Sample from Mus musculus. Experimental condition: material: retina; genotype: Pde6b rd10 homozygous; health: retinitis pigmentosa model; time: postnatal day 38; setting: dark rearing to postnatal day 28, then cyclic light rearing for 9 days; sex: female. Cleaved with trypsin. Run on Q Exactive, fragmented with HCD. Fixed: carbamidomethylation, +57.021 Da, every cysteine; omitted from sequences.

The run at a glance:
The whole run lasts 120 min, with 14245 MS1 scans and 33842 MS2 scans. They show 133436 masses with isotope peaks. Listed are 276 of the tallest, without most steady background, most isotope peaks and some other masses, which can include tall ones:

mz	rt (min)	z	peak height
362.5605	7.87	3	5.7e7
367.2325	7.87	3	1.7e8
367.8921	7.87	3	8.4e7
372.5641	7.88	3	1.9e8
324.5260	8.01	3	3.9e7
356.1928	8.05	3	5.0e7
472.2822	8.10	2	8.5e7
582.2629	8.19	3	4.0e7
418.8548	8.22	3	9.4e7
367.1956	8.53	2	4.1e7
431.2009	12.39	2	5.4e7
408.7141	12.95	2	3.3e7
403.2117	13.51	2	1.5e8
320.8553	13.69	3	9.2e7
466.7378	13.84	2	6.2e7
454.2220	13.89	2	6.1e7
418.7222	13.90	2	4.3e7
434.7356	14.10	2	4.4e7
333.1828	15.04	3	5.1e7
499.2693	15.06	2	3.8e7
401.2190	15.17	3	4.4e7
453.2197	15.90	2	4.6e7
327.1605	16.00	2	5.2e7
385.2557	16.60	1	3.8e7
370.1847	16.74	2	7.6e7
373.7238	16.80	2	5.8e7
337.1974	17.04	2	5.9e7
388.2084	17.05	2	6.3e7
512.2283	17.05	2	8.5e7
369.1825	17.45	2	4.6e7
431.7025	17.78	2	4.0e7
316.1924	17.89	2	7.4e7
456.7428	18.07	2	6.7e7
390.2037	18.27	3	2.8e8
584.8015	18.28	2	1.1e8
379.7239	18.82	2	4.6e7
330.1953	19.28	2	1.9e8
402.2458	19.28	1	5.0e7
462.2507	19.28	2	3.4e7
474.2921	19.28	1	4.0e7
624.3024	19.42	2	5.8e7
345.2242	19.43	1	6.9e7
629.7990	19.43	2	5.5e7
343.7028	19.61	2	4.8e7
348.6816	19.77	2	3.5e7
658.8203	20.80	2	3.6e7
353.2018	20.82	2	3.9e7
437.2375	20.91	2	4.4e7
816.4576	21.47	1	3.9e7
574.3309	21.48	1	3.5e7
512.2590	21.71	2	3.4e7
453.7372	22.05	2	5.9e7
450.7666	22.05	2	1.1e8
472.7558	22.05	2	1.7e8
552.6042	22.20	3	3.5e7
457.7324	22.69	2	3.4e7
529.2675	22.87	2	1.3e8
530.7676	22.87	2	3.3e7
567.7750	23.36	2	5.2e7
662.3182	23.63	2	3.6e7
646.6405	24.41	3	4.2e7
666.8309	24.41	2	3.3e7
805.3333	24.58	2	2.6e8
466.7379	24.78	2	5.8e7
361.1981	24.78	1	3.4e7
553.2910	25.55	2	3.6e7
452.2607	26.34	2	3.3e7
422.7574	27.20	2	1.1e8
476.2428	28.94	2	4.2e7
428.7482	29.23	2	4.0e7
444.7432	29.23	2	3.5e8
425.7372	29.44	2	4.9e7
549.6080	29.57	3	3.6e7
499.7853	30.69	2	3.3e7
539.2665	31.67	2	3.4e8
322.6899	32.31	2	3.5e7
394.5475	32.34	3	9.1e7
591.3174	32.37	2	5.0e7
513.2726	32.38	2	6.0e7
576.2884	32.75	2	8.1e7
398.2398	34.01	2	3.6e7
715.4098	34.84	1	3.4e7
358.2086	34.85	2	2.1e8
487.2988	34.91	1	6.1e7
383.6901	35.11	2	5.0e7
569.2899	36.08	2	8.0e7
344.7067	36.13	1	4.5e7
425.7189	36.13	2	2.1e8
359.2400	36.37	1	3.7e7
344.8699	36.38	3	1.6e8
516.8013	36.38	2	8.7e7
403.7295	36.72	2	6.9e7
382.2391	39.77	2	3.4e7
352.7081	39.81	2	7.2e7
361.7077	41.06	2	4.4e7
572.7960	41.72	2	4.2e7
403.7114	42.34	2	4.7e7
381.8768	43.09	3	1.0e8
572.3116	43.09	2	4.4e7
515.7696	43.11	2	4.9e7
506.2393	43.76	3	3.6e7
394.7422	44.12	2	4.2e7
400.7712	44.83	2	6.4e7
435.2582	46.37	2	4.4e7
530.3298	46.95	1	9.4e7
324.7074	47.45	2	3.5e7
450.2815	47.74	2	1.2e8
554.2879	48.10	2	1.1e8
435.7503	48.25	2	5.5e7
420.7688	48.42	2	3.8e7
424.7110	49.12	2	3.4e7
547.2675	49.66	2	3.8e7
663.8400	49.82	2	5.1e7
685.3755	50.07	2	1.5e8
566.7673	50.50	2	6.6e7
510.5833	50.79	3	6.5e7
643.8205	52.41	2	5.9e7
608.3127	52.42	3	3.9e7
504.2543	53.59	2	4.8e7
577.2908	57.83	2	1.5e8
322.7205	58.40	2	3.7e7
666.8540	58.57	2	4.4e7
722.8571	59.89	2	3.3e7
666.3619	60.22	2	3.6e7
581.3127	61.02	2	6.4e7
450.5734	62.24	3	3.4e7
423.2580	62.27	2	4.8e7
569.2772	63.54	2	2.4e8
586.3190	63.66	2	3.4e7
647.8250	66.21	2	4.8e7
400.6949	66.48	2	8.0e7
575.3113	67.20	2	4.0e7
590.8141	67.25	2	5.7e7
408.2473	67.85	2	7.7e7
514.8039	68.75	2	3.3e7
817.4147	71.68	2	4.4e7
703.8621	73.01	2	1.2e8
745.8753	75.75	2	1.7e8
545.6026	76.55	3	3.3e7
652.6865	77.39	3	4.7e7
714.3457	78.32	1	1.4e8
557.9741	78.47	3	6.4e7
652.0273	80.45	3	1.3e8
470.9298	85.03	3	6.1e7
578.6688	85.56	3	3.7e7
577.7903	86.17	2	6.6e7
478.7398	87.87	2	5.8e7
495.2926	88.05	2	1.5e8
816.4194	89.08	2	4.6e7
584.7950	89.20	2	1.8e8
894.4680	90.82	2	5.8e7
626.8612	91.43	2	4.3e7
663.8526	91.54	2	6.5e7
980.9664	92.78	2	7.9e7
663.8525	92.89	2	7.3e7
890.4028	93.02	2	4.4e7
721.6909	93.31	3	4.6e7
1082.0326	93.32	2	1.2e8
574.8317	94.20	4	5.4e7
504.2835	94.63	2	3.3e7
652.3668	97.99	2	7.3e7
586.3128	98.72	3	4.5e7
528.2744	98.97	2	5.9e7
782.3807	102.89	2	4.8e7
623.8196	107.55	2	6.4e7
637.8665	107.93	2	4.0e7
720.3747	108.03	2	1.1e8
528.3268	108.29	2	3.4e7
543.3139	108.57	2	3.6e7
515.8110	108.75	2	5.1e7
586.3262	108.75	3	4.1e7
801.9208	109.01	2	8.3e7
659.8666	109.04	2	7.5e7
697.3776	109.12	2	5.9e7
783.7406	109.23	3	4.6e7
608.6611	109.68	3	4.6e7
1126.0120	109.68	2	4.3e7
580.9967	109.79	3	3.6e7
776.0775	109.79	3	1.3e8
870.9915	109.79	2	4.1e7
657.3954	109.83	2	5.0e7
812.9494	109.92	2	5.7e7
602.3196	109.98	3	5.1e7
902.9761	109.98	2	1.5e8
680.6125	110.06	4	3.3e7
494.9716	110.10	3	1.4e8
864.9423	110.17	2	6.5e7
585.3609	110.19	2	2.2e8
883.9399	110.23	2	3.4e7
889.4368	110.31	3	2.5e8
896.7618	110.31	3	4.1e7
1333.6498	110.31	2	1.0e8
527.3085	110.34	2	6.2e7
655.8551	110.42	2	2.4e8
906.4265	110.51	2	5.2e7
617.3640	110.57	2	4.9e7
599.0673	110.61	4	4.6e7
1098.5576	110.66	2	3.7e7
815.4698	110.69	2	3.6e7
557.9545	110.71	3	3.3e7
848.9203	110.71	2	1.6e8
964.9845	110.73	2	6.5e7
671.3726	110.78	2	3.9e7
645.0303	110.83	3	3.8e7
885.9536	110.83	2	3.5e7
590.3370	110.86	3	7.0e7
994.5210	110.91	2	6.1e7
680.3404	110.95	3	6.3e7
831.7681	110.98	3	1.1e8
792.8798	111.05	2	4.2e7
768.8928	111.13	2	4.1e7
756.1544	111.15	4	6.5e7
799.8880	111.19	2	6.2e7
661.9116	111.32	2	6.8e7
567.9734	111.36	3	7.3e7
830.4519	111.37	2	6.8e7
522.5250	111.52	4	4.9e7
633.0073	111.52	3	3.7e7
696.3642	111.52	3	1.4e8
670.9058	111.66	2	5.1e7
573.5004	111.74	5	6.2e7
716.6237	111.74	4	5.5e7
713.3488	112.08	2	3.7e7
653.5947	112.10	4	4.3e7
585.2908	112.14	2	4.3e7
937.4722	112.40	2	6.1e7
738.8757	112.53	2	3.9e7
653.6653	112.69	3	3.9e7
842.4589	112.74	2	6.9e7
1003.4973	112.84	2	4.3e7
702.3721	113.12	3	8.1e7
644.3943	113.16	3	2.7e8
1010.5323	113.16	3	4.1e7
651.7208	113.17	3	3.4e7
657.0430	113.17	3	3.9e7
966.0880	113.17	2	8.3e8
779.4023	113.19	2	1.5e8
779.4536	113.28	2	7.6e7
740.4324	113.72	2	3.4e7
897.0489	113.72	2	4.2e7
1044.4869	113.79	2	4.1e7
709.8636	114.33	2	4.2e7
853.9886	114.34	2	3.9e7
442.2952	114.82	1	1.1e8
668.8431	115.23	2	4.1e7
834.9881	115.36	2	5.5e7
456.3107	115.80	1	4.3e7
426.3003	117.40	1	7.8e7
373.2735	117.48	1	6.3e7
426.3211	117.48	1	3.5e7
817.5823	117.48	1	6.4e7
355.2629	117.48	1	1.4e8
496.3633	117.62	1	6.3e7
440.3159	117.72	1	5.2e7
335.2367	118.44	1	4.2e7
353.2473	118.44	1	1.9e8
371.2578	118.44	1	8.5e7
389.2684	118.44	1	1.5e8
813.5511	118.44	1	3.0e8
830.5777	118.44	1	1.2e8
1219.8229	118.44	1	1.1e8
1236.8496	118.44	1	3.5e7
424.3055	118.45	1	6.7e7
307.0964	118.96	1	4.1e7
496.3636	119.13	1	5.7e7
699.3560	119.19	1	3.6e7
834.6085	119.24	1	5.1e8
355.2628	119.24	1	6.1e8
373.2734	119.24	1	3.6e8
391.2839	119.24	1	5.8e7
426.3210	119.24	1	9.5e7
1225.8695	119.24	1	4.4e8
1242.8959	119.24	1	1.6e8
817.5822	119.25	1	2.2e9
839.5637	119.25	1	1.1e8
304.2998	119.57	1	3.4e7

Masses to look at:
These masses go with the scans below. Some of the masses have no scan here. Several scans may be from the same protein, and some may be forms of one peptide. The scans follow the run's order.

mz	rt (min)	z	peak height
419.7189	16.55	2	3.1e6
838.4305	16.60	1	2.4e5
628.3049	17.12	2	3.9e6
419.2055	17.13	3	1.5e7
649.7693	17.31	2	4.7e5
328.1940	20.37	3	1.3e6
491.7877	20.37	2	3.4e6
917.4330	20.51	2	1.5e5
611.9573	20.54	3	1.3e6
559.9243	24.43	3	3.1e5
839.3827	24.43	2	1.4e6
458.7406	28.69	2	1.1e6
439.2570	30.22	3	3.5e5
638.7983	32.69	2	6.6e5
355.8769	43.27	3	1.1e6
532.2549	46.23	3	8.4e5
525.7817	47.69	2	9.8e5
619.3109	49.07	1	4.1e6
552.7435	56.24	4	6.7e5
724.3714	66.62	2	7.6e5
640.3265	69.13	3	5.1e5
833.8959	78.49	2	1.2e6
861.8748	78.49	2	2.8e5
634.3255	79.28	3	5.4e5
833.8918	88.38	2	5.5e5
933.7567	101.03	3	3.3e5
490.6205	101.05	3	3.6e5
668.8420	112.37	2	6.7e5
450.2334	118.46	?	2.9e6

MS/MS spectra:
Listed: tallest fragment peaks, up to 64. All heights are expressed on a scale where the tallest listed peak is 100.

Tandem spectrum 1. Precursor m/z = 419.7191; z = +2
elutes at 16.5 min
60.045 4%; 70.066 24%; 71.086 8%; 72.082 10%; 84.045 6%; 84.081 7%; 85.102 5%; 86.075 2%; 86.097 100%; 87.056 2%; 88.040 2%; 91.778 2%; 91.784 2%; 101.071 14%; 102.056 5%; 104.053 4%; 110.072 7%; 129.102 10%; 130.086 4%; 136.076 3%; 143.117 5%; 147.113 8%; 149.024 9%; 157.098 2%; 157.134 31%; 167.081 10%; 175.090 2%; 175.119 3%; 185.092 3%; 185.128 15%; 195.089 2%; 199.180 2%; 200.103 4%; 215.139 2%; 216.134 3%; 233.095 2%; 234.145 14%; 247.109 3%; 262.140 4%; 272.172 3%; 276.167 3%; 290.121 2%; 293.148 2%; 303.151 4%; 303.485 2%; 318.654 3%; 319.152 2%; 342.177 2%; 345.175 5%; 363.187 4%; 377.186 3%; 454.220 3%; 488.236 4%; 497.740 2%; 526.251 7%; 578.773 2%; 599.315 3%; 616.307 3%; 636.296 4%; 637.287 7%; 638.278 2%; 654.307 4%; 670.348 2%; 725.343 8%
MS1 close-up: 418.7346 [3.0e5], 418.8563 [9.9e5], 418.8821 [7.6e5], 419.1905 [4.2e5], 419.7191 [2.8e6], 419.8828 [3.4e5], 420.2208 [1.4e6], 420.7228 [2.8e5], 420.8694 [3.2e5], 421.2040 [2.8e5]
Fragment matches: 147.113 -> y(1) +K; 234.145 -> y(2) +S; 363.187 -> y(3) +E; 526.251 -> y(4) +Y; 654.307 -> y(5) +Q; 725.343 -> y(6) +A; 185.128 -> b(2) +LA; 129.102 -> y(1)-H2O; 130.086 -> y(1)-NH3; 216.134 -> y(2)-H2O; 345.175 -> y(3)-H2O; 636.296 -> y(5)-H2O; 637.287 -> y(5)-NH3; 318.654 -> y(5)-H2O²⁺; 157.134 -> a(2); 200.103 -> int(AQ); 60.045 -> immonium S; 84.045 -> immonium E-H2O; 84.081 -> immonium K-NH3; 86.097 -> immonium L/I; 101.071 -> immonium Q; 102.056 -> immonium E; 136.076 -> immonium Y
Proposed peptides:
1. LAQYESK: highly likely
Protein: Elongation factor 1-beta (Eef1b, O70251)

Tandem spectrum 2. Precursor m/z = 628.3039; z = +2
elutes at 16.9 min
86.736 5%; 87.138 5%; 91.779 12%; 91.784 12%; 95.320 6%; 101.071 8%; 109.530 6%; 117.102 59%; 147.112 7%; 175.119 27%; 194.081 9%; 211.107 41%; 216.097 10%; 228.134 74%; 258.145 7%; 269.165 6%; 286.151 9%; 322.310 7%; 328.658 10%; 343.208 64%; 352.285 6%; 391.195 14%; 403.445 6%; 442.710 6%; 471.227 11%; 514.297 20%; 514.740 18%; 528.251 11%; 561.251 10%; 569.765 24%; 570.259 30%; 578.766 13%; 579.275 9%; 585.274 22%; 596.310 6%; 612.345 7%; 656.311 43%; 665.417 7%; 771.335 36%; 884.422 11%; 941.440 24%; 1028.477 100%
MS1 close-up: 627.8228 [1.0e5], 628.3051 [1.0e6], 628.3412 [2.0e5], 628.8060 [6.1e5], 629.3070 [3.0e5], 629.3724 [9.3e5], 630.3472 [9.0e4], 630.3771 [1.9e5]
Fragment matches: 175.119 -> y(1) +R; 391.195 -> y(3) +SE; 528.251 -> y(4) +H; 585.274 -> y(5) +G; 656.311 -> y(6) +A; 328.658 -> y(6)²⁺; 771.335 -> y(7) +D; 884.422 -> y(8) +L; 442.710 -> y(8)²⁺; 941.440 -> y(9) +G; 471.227 -> y(9)²⁺; 1028.477 -> y(10) +S; 514.740 -> y(10)²⁺; 578.766 -> y(11)²⁺ +Q; 228.134 -> b(2) +VQ; 286.151 -> y(2)-H2O; 569.765 -> y(11)-H2O²⁺; 570.259 -> y(11)-NH3²⁺; 211.107 -> b(2)-NH3; 216.097 -> int(QS); 258.145 -> int(SGL); 101.071 -> immonium Q
Proposed peptides:
1. VQSGLDAGHSER: almost certain
Protein: Alpha-crystallin A chain (Cryaa, P24622)

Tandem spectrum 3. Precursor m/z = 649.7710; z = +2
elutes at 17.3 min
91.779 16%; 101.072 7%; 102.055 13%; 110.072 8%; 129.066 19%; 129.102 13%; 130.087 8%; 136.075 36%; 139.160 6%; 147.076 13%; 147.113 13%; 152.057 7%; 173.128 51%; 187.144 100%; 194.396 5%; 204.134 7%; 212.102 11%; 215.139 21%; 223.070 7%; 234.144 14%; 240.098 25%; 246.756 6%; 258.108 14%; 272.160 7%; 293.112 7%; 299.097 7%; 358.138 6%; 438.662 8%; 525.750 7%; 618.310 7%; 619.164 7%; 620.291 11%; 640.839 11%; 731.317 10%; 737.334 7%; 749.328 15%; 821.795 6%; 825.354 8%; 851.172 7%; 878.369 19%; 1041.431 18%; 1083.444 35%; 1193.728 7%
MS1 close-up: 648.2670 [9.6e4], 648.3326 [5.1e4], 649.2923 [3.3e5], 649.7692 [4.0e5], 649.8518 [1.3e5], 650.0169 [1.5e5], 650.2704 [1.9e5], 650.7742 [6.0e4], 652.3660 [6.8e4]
Fragment matches: 147.113 -> y(1) +K; 234.144 -> y(2) +S; 620.291 -> y(5) +EQE; 749.328 -> y(6) +E; 878.369 -> y(7) +E; 1041.431 -> y(8) +Y; 258.108 -> b(2) +EQ; 129.102 -> y(1)-H2O; 130.087 -> y(1)-NH3; 731.317 -> y(6)-H2O; 240.098 -> b(2)-H2O; 102.055 -> a(1); 101.072 -> immonium Q; 136.075 -> immonium Y
Proposed peptides:
1. EQYEEEQESK: almost certain
Protein: Myosin-2 (Myh2, G3UW82)

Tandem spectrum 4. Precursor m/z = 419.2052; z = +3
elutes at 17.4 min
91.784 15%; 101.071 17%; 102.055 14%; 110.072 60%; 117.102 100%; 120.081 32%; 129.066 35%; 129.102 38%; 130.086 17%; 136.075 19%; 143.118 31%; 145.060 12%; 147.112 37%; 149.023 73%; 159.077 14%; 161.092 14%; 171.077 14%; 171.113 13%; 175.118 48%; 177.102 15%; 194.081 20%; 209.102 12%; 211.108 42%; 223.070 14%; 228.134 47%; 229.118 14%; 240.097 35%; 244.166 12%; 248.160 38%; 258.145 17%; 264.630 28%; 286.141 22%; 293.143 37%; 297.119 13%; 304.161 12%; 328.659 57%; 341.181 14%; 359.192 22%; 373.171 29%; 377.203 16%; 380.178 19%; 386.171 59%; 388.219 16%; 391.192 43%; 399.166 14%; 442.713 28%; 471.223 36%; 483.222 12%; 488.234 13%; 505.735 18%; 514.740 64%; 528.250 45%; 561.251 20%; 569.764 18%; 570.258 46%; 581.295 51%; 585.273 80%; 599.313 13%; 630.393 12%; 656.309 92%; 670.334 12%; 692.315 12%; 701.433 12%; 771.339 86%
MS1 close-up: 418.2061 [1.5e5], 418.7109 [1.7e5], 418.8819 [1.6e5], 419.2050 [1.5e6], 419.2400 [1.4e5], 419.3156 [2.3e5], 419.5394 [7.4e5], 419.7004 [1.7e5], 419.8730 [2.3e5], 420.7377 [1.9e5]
Same neutral mass as scan 2, at another charge and at about the same time. Shared peaks include scan 2's y(4), y(5), y(6), y(6)²⁺, y(7), y(8)²⁺, y(9)²⁺ and y(10)²⁺.
Fragment matches: 175.118 -> y(1) +R; 304.161 -> y(2) +E; 391.192 -> y(3) +S; 528.250 -> y(4) +H; 264.630 -> y(4)²⁺; 585.273 -> y(5) +G; 293.143 -> y(5)²⁺; 656.309 -> y(6) +A; 328.659 -> y(6)²⁺; 771.339 -> y(7) +D; 386.171 -> y(7)²⁺; 442.713 -> y(8)²⁺ +L; 471.223 -> y(9)²⁺ +G; 514.740 -> y(10)²⁺ +S; 228.134 -> b(2) +VQ; 505.735 -> y(10)-H2O²⁺; 569.764 -> y(11)-H2O²⁺; 570.258 -> y(11)-NH3²⁺; 211.108 -> b(2)-NH3; 129.066 -> int(AG); 143.118 -> int(GL-CO); 145.060 -> int(SG); 171.113 -> int(GL); 229.118 -> int(LD); 258.145 -> int(SGL); 286.141 -> int(GLD); 373.171 -> int(SGLD); 101.071 -> immonium Q; 102.055 -> immonium E; 110.072 -> immonium H
Proposed peptides:
1. VQSGLDAGHSER: almost certain
Protein: Alpha-crystallin A chain (Cryaa, P24622)

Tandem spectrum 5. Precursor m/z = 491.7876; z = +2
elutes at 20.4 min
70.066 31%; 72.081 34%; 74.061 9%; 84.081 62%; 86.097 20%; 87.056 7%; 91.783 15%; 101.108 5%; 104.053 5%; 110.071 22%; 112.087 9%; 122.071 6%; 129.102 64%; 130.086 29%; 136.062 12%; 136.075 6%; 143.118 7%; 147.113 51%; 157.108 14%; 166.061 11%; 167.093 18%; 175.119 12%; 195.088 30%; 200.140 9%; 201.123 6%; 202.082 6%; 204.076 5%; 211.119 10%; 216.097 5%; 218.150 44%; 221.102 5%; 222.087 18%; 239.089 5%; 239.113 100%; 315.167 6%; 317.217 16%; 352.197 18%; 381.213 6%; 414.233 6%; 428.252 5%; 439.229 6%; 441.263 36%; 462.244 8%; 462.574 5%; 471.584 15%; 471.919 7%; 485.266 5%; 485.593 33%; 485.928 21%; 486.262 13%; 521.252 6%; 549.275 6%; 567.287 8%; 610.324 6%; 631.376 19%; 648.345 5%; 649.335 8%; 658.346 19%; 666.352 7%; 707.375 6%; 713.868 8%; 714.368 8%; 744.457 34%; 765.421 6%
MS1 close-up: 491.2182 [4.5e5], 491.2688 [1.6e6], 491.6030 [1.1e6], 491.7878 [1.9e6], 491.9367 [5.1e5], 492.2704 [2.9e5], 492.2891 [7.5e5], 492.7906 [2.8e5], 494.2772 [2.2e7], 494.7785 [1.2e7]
Fragment matches: 147.113 -> y(1) +K; 218.150 -> y(2) +A; 317.217 -> y(3) +V; 631.376 -> y(6) +NTV; 744.457 -> y(7) +I; 441.263 -> y(8)²⁺ +H; 239.113 -> b(2) +TH; 352.197 -> b(3) +I; 567.287 -> b(5) +NT; 666.352 -> b(6) +V; 765.421 -> b(7) +V; 129.102 -> y(1)-H2O; 130.086 -> y(1)-NH3; 200.140 -> y(2)-H2O; 201.123 -> y(2)-NH3; 221.102 -> b(2)-H2O; 549.275 -> b(5)-H2O; 648.345 -> b(6)-H2O; 649.335 -> b(6)-NH3; 74.061 -> a(1); 211.119 -> a(2); 216.097 -> int(NT); 315.167 -> int(NTV); 414.233 -> int(NTVV); 428.252 -> int(INTV); 72.081 -> immonium V; 84.081 -> immonium K-NH3; 86.097 -> immonium L/I; 87.056 -> immonium N; 101.108 -> immonium K; 110.071 -> immonium H
Proposed peptides:
1. THINTVVAK: almost certain
Protein: Reticulon-1 (Rtn1, Q8K0T0)

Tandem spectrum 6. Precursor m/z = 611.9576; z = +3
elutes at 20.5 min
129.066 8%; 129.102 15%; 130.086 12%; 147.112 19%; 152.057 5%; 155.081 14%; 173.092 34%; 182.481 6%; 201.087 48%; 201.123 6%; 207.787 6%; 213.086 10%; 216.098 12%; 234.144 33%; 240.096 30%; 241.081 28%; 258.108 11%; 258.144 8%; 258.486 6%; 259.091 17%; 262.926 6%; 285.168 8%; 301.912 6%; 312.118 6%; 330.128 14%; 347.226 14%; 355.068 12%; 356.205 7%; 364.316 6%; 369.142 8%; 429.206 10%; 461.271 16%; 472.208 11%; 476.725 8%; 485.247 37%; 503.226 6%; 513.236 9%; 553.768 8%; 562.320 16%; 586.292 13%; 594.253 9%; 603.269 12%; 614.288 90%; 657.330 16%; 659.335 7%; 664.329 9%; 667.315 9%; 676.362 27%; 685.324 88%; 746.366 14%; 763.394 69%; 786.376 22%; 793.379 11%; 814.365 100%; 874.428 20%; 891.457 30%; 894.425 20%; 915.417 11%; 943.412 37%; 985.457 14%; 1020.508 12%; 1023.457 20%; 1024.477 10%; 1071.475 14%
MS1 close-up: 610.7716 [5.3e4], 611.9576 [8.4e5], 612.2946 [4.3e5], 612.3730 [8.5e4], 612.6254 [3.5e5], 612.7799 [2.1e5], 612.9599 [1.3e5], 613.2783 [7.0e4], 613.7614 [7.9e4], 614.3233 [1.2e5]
Fragment matches: 147.112 -> y(1) +K; 234.144 -> y(2) +S; 347.226 -> y(3) +L; 461.271 -> y(4) +N; 562.320 -> y(5) +T; 676.362 -> y(6) +N; 763.394 -> y(7) +S; 891.457 -> y(8) +Q; 1020.508 -> y(9) +E; 285.168 -> b(2) +RQ; 356.205 -> b(3) +A; 485.247 -> b(4) +E; 614.288 -> b(5) +E; 685.324 -> b(6) +A; 814.365 -> b(7) +E; 943.412 -> b(8) +E; 472.208 -> b(8)²⁺; 1071.475 -> b(9) +Q; 129.102 -> y(1)-H2O; 130.086 -> y(1)-NH3; 659.335 -> y(6)-NH3; 746.366 -> y(7)-NH3; 874.428 -> y(8)-NH3; 667.315 -> b(6)-H2O; 586.292 -> a(5); 657.330 -> a(6); 786.376 -> a(7); 915.417 -> a(8); 173.092 -> int(AE-CO); 201.087 -> int(AE); 201.123 -> int(LS); 216.098 -> int(QS); 240.096 -> int(EQ-H2O); 241.081 -> int(EE-H2O); 258.108 -> int(EQ); 259.091 -> int(EE); 312.118 -> int(AEE-H2O); 330.128 -> int(AEE)
Proposed peptides:
1. RQAEEAEEQSNTNLSK: almost certain
Protein: Myosin-2 (Myh2, G3UW82)

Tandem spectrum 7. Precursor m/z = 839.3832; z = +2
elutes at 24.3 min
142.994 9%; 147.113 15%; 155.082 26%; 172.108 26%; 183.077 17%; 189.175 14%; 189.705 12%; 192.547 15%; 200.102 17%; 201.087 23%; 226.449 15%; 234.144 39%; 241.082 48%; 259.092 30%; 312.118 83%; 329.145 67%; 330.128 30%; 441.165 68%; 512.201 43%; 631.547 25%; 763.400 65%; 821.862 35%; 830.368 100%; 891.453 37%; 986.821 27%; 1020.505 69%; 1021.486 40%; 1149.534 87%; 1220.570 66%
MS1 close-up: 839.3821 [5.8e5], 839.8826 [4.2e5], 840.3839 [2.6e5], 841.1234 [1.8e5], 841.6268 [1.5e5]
Compared with scan 6, this peptide measures about 156.10 Da lighter. Recurring here: scan 6's y(1), y(2), y(7), y(8) and y(9). Shifted by that mass: scan 6's b(3) to 200.102 (b(2) here), b(4) to 329.145 (b(3) here).
Fragment matches: 147.113 -> y(1) +K; 234.144 -> y(2) +S; 763.400 -> y(7); 891.453 -> y(8) +Q; 1020.505 -> y(9) +E; 1149.534 -> y(10) +E; 1220.570 -> y(11) +A; 200.102 -> b(2) +QA; 329.145 -> b(3) +E; 183.077 -> b(2)-NH3; 312.118 -> b(3)-NH3; 441.165 -> b(4)-NH3; 512.201 -> b(5)-NH3; 172.108 -> a(2); 830.368 -> p-H2O²⁺; 201.087 -> int(AE); 241.082 -> int(EE-H2O); 259.092 -> int(EE); 330.128 -> int(AEE)
Proposed peptides:
1. QAEEAEEQSNTNLSK: almost certain
Protein: Myosin-2 (Myh2, G3UW82)

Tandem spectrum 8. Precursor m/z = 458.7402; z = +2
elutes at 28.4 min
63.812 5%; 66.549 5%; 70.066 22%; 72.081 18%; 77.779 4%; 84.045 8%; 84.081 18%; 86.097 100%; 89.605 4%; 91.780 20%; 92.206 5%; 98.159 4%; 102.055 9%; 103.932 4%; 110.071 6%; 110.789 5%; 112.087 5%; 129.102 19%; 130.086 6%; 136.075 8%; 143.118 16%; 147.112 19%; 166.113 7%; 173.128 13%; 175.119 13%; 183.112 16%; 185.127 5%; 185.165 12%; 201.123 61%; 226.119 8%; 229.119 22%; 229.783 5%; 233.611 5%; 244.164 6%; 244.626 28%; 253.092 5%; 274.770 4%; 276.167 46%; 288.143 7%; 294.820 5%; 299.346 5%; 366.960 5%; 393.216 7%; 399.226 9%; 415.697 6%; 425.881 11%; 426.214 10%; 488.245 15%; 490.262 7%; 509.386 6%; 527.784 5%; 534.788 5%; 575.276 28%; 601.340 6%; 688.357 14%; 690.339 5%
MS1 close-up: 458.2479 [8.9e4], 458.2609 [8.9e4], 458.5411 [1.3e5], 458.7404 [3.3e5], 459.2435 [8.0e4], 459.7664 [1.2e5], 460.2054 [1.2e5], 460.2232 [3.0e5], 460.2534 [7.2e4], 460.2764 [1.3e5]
Fragment matches: 175.119 -> y(1) +R; 276.167 -> y(2) +T; 488.245 -> y(4) +PD; 244.626 -> y(4)²⁺; 575.276 -> y(5) +S; 288.143 -> y(5)²⁺; 688.357 -> y(6) +I; 229.119 -> b(2) +EV; 102.055 -> a(1); 201.123 -> a(2); 70.066 -> immonium P; 72.081 -> immonium V; 84.045 -> immonium E-H2O; 86.097 -> immonium L/I; 112.087 -> immonium R-NH3
Proposed peptides:
1. EVISPDTR: almost certain
Protein: NADH-cytochrome b5 reductase 3 (Cyb5r3, Q9DCN2)

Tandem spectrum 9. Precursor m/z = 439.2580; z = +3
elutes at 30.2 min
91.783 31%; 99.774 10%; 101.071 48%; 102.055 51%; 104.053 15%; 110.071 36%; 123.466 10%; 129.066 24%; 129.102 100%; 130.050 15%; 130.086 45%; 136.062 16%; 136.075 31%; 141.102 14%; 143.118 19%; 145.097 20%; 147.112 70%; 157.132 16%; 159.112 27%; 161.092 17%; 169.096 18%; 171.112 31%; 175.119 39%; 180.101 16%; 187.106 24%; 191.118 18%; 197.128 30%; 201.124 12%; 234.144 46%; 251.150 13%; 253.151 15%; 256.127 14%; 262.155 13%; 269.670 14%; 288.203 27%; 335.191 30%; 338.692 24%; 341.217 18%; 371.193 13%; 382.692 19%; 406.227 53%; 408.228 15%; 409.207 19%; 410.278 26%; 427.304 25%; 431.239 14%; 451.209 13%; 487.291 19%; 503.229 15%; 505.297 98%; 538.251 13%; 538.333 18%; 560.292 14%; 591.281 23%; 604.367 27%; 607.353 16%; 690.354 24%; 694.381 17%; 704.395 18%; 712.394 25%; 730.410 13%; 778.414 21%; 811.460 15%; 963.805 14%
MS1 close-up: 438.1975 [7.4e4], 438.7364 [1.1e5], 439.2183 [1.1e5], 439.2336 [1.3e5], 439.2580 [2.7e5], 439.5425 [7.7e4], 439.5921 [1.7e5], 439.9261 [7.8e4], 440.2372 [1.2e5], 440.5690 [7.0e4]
Fragment matches: 147.112 -> y(1) +K; 234.144 -> y(2) +S; 335.191 -> y(3) +T; 406.227 -> y(4) +A; 505.297 -> y(5) +V; 253.151 -> y(5)²⁺; 604.367 -> y(6) +V; 410.278 -> b(4); 538.333 -> b(5) +Q; 269.670 -> b(5)²⁺; 712.394 -> b(7) +SS; 811.460 -> b(8) +V; 129.102 -> y(1)-H2O; 130.086 -> y(1)-NH3; 197.128 -> b(4)-NH3²⁺; 607.353 -> b(6)-H2O; 694.381 -> b(7)-H2O; 101.071 -> immonium Q
Proposed peptides:
1. KPALQSSVVATSK: almost certain
Protein: Pinin (Pnn, O35691)

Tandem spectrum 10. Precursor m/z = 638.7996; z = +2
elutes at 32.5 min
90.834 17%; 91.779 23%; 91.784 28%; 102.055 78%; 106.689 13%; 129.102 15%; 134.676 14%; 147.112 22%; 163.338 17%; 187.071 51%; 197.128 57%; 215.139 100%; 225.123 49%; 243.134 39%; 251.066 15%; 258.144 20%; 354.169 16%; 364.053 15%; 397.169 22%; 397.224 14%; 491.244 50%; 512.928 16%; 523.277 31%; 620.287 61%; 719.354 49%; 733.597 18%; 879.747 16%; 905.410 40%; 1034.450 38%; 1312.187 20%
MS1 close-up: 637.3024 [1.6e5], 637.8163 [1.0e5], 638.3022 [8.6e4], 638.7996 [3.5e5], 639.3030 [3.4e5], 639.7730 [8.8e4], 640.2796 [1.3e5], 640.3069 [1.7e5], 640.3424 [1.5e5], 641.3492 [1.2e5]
Fragment matches: 147.112 -> y(1) +K; 491.244 -> y(4) +SEQ; 620.287 -> y(5) +E; 719.354 -> y(6) +V; 905.410 -> y(8) +GE; 1034.450 -> y(9) +E; 243.134 -> b(2) +EL; 129.102 -> y(1)-H2O; 258.144 -> y(2)-NH3; 225.123 -> b(2)-H2O; 354.169 -> b(3)-H2O; 102.055 -> a(1); 215.139 -> a(2); 187.071 -> int(EG)
Proposed peptides:
1. ELEGEVESEQK: almost certain
Protein: Myosin-2 (Myh2, G3UW82)

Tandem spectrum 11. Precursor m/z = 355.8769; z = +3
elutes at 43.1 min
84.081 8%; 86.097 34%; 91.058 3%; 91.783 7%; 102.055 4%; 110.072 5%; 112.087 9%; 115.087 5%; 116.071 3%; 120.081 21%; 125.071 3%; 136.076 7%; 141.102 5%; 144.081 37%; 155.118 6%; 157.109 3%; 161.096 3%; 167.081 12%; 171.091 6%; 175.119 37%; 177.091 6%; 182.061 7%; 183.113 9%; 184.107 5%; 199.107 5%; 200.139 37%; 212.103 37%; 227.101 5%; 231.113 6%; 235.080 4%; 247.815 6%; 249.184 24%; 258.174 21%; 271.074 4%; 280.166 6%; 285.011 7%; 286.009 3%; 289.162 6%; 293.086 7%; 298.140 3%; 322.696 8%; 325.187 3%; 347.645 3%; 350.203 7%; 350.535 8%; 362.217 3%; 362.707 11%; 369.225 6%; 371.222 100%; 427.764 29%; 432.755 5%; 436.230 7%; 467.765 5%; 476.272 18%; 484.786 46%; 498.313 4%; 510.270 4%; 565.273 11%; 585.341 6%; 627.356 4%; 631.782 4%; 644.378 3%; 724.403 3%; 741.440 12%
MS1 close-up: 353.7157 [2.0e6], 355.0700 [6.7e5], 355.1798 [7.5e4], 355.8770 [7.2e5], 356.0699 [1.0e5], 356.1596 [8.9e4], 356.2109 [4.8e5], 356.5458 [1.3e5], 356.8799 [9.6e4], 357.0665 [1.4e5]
Fragment matches: 175.119 -> y(1) +R; 258.174 -> y(4)²⁺ +AIR; 644.378 -> y(5) +E; 322.696 -> y(5)²⁺; 741.440 -> y(6) +P; 371.222 -> y(6)²⁺; 247.815 -> y(6)³⁺; 427.764 -> y(7)²⁺ +I; 484.786 -> y(8)²⁺ +N; 212.103 -> b(2) +PN; 325.187 -> b(3) +I; 157.109 -> y(1)-H2O; 498.313 -> y(4)-NH3; 627.356 -> y(5)-NH3; 724.403 -> y(6)-NH3; 362.217 -> y(6)-H2O²⁺; 362.707 -> y(6)-NH3²⁺; 476.272 -> y(8)-NH3²⁺; 184.107 -> a(2); 350.203 -> p-NH3³⁺; 199.107 -> int(PE-CO); 227.101 -> int(PE); 298.140 -> int(PEA); 86.097 -> immonium L/I; 102.055 -> immonium E; 112.087 -> immonium R-NH3; 350.535 -> p-NH3³⁺+i
Proposed peptides:
1. PNIPEAIRR: almost certain
Protein: Erlin-2 (Erlin2, Q8BFZ9)

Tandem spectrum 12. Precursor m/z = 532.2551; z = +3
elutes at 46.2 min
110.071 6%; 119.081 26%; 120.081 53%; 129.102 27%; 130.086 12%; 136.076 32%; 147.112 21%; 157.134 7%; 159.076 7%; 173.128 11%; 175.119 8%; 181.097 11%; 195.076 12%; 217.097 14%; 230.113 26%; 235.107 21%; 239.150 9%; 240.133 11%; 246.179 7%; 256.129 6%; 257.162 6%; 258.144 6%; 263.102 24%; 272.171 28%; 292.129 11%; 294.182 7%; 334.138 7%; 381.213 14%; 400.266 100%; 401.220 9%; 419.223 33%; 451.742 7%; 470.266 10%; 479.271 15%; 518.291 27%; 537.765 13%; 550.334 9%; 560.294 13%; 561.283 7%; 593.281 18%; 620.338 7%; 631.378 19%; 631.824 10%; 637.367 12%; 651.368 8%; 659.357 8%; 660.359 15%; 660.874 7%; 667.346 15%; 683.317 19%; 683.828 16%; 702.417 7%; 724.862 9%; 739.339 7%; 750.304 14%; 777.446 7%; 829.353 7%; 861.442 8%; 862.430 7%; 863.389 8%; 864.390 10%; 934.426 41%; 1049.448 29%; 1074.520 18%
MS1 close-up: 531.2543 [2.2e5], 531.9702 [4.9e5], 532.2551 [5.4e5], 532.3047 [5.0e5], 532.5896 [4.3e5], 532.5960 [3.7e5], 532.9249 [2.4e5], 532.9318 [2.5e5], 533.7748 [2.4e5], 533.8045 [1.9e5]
Fragment matches: 147.112 -> y(1) +K; 246.179 -> y(2) +V; 651.368 -> y(5) +YEL; 451.742 -> y(7)²⁺ +NH; 1074.520 -> y(9) +GD; 537.765 -> y(9)²⁺; 683.317 -> y(11)²⁺ +YQ; 230.113 -> b(2) +TQ; 129.102 -> y(1)-H2O; 130.086 -> y(1)-NH3; 593.281 -> y(10)-NH3²⁺; 110.071 -> immonium H; 136.076 -> immonium Y
Proposed peptides:
1. TQYQGDNHYELVK: almost certain
Protein: Predicted gene 5938 (Gm5938, A2AEN9)

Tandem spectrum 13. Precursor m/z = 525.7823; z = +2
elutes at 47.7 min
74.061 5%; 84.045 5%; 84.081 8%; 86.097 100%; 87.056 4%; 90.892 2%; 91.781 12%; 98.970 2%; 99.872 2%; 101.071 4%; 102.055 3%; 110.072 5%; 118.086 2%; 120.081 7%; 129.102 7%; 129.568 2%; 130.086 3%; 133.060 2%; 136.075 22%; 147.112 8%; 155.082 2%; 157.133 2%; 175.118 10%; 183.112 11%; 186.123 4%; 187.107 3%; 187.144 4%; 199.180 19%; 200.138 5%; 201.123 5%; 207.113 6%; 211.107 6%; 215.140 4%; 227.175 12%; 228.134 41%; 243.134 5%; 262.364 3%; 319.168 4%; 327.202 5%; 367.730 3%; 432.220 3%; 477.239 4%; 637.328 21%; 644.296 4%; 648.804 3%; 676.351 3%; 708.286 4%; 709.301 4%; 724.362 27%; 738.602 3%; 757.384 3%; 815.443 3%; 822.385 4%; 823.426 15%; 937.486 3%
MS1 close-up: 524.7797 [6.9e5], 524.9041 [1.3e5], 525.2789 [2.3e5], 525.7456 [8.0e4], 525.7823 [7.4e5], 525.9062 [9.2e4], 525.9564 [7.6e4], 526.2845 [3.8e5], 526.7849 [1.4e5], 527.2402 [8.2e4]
Fragment matches: 175.118 -> y(1) +R; 637.328 -> y(5); 319.168 -> y(5)²⁺; 724.362 -> y(6) +S; 823.426 -> y(7) +V; 228.134 -> b(2) +IN; 327.202 -> b(3) +V; 211.107 -> b(2)-NH3; 200.138 -> a(2); 187.107 -> int(VS); 74.061 -> immonium T; 86.097 -> immonium L/I; 87.056 -> immonium N; 136.075 -> immonium Y
Proposed peptides:
1. INVSPTTYR: almost certain
Protein: Guanylate cyclase soluble subunit alpha-1 (Gucy1a1, Q9ERL9)

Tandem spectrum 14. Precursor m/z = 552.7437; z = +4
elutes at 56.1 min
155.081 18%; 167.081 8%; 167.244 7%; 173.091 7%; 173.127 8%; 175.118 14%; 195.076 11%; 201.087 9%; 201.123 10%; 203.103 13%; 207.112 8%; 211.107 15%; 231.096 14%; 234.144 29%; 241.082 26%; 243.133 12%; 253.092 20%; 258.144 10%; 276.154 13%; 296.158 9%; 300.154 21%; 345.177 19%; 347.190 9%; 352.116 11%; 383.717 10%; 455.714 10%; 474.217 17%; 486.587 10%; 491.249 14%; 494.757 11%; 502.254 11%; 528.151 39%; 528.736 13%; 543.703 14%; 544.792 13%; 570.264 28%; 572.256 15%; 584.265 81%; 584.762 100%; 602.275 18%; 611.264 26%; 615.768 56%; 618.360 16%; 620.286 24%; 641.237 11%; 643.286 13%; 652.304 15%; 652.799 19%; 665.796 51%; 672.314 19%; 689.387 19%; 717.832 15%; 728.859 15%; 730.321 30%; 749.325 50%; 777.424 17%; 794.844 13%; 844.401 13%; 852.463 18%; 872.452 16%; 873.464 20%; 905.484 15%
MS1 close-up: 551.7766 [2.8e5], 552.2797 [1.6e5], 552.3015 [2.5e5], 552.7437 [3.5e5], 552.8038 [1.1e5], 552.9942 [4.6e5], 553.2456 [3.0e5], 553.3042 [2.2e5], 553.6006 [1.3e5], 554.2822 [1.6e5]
Compared with scan 3, this peptide measures about 909.42 Da heavier. Shared peaks include scan 3's y(2), y(5) and y(6).
Fragment matches: 234.144 -> y(2) +SK; 491.249 -> y(4) +QE; 620.286 -> y(5) +E; 749.325 -> y(6) +E; 253.092 -> b(2) +HD; 528.151 -> b(4) +CD; 641.237 -> b(5) +L; 455.714 -> b(7)²⁺ +LR; 584.265 -> b(9)²⁺ +EQ; 665.796 -> b(10)²⁺ +Y; 730.321 -> b(11)²⁺ +E; 794.844 -> b(12)²⁺ +E; 345.177 -> y(3)-H2O; 173.091 -> y(3)-H2O²⁺; 474.217 -> y(4)-NH3; 602.275 -> y(5)-H2O; 584.762 -> b(9)²⁺+i
Proposed peptides:
1. HDCDLLREQYEEEQESK: almost certain
Protein: Myosin-2 (Myh2, G3UW82)

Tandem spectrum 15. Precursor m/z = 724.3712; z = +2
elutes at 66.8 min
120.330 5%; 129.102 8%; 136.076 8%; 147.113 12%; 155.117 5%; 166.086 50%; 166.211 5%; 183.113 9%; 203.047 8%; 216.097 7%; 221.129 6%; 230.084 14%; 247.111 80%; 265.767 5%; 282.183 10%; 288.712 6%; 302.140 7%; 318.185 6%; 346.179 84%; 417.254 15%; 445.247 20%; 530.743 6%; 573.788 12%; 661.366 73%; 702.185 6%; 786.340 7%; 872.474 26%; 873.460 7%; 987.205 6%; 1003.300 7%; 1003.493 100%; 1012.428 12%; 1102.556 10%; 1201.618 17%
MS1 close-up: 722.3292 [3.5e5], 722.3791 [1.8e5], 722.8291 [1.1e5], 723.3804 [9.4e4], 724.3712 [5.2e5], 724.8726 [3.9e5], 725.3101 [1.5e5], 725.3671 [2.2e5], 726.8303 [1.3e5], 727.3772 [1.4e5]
Fragment matches: 147.113 -> y(1) +K; 1003.493 -> y(9); 1102.556 -> y(10) +V; 1201.618 -> y(11) +V; 247.111 -> b(2) +VM[Oxidation]; 346.179 -> b(3) +V; 445.247 -> b(4) +V; 129.102 -> y(1)-H2O; 183.113 -> b(2)-CH4SO; 282.183 -> b(3)-CH4SO; 318.185 -> a(3); 417.254 -> a(4)
Proposed peptides:
1. VM[Oxidation]VVPTLSEEEAK: highly likely
Protein: Peroxiredoxin-6 (Prdx6, O08709)

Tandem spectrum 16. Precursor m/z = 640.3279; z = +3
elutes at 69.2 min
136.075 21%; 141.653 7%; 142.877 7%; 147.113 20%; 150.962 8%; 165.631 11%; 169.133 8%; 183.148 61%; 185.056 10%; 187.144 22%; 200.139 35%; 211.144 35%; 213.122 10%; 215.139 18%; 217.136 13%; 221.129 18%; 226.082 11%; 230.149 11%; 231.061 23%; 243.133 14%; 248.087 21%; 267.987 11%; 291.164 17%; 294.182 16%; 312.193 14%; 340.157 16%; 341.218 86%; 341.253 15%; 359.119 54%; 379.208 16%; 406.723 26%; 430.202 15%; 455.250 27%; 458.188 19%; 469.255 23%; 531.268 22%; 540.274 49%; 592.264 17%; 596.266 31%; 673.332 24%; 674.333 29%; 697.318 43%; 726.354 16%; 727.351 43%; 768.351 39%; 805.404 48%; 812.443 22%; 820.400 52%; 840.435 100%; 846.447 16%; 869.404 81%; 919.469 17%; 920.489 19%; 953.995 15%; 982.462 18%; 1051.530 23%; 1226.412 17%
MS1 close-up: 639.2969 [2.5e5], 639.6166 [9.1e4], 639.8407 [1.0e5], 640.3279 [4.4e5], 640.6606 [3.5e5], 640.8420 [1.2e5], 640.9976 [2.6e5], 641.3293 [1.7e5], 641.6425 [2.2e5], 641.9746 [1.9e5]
Fragment matches: 147.113 -> y(1) +K; 291.164 -> y(3) +GS; 596.266 -> y(6) +GTM[Oxidation]; 697.318 -> y(7) +T; 768.351 -> y(8) +A; 869.404 -> y(9) +T; 540.274 -> y(11)²⁺ +PI; 379.208 -> b(3) +IQH; 727.351 -> b(7); 840.435 -> b(8) +I; 469.255 -> b(9)²⁺ +P; 340.157 -> y(7)-H2O²⁺; 805.404 -> y(9)-CH4SO; 531.268 -> y(11)-H2O²⁺; 919.469 -> b(9)-H2O; 812.443 -> a(8); 294.182 -> int(PIT-H2O); 312.193 -> int(PIT)
Proposed peptides:
1. IQHGFSGIPITATGTM[Oxidation]GSK: almost certain
Protein: Inosine-5'-monophosphate dehydrogenase 1 (Impdh1, P50096)
Probably co-isolated: DDQVFSMNPPK, 2+, precursor 639.30. Ions: 231.061 -> b(2); 341.218 -> y(3); 359.119 -> b(3); 458.188 -> b(4); 673.332 -> y(6); 820.400 -> y(7)

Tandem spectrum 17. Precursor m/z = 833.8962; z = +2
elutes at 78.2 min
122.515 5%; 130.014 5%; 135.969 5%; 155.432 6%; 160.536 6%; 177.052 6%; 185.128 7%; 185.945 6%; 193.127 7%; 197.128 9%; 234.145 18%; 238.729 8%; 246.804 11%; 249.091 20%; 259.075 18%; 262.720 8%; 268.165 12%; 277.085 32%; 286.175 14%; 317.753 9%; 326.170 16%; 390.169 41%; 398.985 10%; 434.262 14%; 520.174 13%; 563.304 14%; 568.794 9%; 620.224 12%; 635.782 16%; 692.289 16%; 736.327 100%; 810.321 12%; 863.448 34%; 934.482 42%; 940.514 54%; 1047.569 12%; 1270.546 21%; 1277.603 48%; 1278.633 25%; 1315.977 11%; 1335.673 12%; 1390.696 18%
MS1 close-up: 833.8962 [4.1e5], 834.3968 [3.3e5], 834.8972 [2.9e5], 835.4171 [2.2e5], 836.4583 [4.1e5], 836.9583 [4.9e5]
Fragment matches: 234.145 -> y(2) +SK; 434.262 -> y(4) +TV; 563.304 -> y(5) +E; 863.448 -> y(8) +SNV; 934.482 -> y(9) +A; 1047.569 -> y(10) +L; 1390.696 -> y(13) +IDD; 277.085 -> b(2) +M[Oxidation]E; 390.169 -> b(3) +I; 620.224 -> b(5) +DD; 259.075 -> b(2)-H2O; 326.170 -> b(3)-CH4SO; 249.091 -> a(2); 185.128 -> int(LA)
Proposed peptides:
1. M[Oxidation]EIDDLASNVETVSK: almost certain
Protein: Myosin-2 (Myh2, G3UW82)

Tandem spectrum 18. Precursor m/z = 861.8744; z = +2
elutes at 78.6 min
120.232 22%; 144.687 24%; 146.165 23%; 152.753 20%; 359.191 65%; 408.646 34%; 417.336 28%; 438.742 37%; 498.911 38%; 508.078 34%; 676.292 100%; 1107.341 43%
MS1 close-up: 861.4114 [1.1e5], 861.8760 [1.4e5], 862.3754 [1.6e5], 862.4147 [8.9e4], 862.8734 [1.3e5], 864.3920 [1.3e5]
Fragment matches: 359.191 -> y(3) +PDK; 676.292 -> y(11)²⁺
Proposed peptides:
1. ELEPEM[Oxidation]EFDVEPDK: about even
Protein: Pinin (Pnn, O35691), if the peptide is right

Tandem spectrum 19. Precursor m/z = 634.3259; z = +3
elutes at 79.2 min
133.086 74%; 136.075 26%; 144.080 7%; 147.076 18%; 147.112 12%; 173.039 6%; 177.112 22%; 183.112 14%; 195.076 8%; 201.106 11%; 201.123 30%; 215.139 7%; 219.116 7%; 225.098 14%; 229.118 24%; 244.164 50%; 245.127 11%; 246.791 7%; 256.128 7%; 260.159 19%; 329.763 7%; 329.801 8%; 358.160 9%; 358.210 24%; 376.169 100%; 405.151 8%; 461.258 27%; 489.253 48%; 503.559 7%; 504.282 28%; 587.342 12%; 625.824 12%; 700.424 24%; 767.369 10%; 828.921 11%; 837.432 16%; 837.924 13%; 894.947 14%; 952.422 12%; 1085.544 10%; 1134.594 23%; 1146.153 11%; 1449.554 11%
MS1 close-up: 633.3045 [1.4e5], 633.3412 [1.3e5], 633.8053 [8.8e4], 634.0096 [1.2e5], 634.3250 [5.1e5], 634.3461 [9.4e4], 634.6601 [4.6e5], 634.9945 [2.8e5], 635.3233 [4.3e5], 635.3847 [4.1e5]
Fragment matches: 147.112 -> y(1) +K; 244.164 -> y(2) +P; 587.342 -> y(5) +ETL; 700.424 -> y(6) +I; 1134.594 -> y(10); 229.118 -> b(2) +LD; 767.369 -> b(7); 201.123 -> a(2); 136.075 -> immonium Y
Proposed peptides:
1. LDNVSHTPSSYIETLPK: highly likely
Protein: Nucleosome assembly protein 1-like 4 (Nap1l4, Q78ZA7)

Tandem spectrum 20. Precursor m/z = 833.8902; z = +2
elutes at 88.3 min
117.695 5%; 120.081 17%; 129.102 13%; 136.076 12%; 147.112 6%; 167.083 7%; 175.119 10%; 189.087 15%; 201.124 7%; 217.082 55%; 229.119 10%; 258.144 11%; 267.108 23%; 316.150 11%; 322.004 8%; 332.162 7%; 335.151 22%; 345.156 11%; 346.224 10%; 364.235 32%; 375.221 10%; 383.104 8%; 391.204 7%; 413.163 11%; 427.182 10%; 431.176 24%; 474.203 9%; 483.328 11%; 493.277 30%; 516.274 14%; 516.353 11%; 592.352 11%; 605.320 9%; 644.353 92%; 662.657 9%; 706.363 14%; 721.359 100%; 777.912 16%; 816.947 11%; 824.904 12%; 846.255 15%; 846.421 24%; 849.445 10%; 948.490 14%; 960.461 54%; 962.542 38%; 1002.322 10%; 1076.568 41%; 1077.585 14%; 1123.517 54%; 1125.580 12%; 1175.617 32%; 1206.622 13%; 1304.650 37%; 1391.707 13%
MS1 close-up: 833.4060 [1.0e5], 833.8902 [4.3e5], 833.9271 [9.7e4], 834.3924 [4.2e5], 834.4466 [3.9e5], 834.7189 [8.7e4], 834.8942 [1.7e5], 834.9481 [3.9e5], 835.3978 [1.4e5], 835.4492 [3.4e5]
Fragment matches: 175.119 -> y(1) +R; 335.151 -> y(2) +C; 644.353 -> y(5) +PLV; 846.421 -> y(7) +SD; 960.461 -> y(8) +N; 1123.517 -> y(9) +Y; 217.082 -> b(2) +SE; 316.150 -> b(3) +V; 431.176 -> b(4) +D; 413.163 -> b(4)-H2O; 189.087 -> a(2); 136.076 -> immonium Y
Proposed peptides:
1. SEVDLYNSDPLVCR: almost certain
Protein: Monoglyceride lipase (Mgll, O35678)
Probably co-isolated: LLHEVQELTTEVEK, 2+, precursor 834.45. Ions: 147.112 -> y(1); 364.235 -> b(3); 375.221 -> y(3); 493.277 -> b(4); 706.363 -> y(6); 849.445 -> b(7); 948.490 -> y(8); 1175.617 -> y(10); 1304.650 -> y(11)

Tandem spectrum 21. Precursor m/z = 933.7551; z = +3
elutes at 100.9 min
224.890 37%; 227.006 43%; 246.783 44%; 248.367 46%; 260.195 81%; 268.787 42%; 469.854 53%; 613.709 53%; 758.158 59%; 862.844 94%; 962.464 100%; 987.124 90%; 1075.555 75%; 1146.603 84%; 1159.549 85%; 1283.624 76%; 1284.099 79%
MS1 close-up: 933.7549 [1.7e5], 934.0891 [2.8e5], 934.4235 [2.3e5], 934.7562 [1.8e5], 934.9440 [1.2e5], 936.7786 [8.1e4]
Fragment matches: 260.195 -> y(2) +IK; 962.464 -> y(8); 1075.555 -> y(9) +L; 1146.603 -> y(10) +A; 862.844 -> b(15)²⁺
Proposed peptides:
1. SM[Oxidation]DFEEAERSEPTQALELTEDDIK: about even
Protein: Thioredoxin-like protein 1 (Txnl1, Q8CDN6), if the peptide is right

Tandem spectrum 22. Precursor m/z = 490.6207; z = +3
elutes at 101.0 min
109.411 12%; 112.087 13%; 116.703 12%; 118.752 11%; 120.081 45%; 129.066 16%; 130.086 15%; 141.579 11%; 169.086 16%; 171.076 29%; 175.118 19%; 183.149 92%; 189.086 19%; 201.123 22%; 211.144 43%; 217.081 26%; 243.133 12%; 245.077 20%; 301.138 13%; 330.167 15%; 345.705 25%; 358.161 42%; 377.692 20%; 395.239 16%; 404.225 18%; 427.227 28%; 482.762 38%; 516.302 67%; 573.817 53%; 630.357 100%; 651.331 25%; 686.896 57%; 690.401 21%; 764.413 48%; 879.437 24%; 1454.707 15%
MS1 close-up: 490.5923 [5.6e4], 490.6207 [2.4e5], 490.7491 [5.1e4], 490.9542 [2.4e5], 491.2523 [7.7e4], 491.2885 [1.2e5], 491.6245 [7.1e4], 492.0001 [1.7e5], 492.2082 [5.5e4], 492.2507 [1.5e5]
Fragment matches: 175.118 -> y(1) +R; 690.401 -> y(5); 345.705 -> y(5)²⁺; 395.239 -> y(6)²⁺ +V; 516.302 -> y(8)²⁺ +EI; 573.817 -> y(9)²⁺ +D; 630.357 -> y(10)²⁺ +L; 686.896 -> y(11)²⁺ +L; 211.144 -> b(2) +PL; 183.149 -> a(2); 217.081 -> int(DE-CO); 243.133 -> int(EI); 245.077 -> int(DE); 358.161 -> int(LDE); 112.087 -> immonium R-NH3
Proposed peptides:
1. PLLDEIVPVYRR: almost certain
Protein: Golgi resident protein GCP60 (Acbd3, Q8BMP6)

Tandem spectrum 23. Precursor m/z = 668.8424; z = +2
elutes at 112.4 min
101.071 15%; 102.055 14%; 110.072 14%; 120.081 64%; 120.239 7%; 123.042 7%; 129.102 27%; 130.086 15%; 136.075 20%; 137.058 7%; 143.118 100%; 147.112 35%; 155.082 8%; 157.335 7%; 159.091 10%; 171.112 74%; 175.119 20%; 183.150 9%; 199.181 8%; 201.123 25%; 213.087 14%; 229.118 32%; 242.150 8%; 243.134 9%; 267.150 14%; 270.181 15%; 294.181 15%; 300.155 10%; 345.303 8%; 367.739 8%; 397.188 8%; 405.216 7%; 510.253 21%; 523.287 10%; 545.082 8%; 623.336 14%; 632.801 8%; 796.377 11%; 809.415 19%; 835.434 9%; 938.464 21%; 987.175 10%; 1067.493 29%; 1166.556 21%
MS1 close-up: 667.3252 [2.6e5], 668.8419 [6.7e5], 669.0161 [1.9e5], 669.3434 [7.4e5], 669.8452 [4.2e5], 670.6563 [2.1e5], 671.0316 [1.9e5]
Fragment matches: 147.112 -> y(1) +K; 294.181 -> y(2) +F; 510.253 -> y(4) +SE; 623.336 -> y(5) +L; 809.415 -> y(6) +W; 405.216 -> y(6)²⁺; 938.464 -> y(7) +E; 1067.493 -> y(8) +E; 1166.556 -> y(9) +V; 171.112 -> b(2) +AV; 270.181 -> b(3) +V; 129.102 -> y(1)-H2O; 130.086 -> y(1)-NH3; 143.118 -> a(2); 201.123 -> int(LS); 229.118 -> int(VE); 102.055 -> immonium E; 120.081 -> immonium F; 159.091 -> immonium W
Proposed peptides:
1. AVVEEWLSEFK: almost certain
Protein: Hyccin 2 (Hycc2, Q8C729)

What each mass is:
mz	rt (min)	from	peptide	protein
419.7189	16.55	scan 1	LAQYESK	Eef1b
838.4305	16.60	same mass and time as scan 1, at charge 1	LAQYESK	Eef1b
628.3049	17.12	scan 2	VQSGLDAGHSER	Cryaa
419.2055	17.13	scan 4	VQSGLDAGHSER	Cryaa
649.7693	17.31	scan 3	EQYEEEQESK	Myh2
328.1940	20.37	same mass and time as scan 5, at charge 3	THINTVVAK	Rtn1
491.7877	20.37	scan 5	THINTVVAK	Rtn1
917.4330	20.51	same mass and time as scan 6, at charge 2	RQAEEAEEQSNTNLSK	Myh2
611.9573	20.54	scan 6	RQAEEAEEQSNTNLSK	Myh2
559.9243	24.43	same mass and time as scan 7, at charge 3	QAEEAEEQSNTNLSK	Myh2
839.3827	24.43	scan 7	QAEEAEEQSNTNLSK	Myh2
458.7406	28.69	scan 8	EVISPDTR	Cyb5r3
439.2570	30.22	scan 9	KPALQSSVVATSK	Pnn
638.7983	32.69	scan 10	ELEGEVESEQK	Myh2
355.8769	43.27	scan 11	PNIPEAIRR	Erlin2
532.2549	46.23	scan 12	TQYQGDNHYELVK	Predicted gene 5938 (A2AEN9)
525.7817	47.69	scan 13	INVSPTTYR	Gucy1a1
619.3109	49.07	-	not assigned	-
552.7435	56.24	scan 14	HDCDLLREQYEEEQESK	Myh2
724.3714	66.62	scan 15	VM[Oxidation]VVPTLSEEEAK	Prdx6
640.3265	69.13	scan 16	IQHGFSGIPITATGTM[Oxidation]GSK	Impdh1
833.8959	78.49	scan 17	M[Oxidation]EIDDLASNVETVSK	Myh2
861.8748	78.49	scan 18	ELEPEM[Oxidation]EFDVEPDK (uncertain)	Pnn, if the peptide is right
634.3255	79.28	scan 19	LDNVSHTPSSYIETLPK	Nap1l4
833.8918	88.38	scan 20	SEVDLYNSDPLVCR	Mgll
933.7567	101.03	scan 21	SM[Oxidation]DFEEAERSEPTQALELTEDDIK (uncertain)	Txnl1, if the peptide is right
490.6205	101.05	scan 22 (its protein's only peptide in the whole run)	PLLDEIVPVYRR	Acbd3 (rests on one peptide)
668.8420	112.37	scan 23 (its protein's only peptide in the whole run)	AVVEEWLSEFK	Hycc2 (rests on one peptide)
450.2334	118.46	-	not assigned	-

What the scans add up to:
- Scans 3, 6, 7, 10, 14 and 17: 6 peptides of Myosin-2 (Myh2, G3UW82). These scans cover residues 1233-1247, 1345-1361, 1828-1838 and 1887-1902 of its 1942 residues.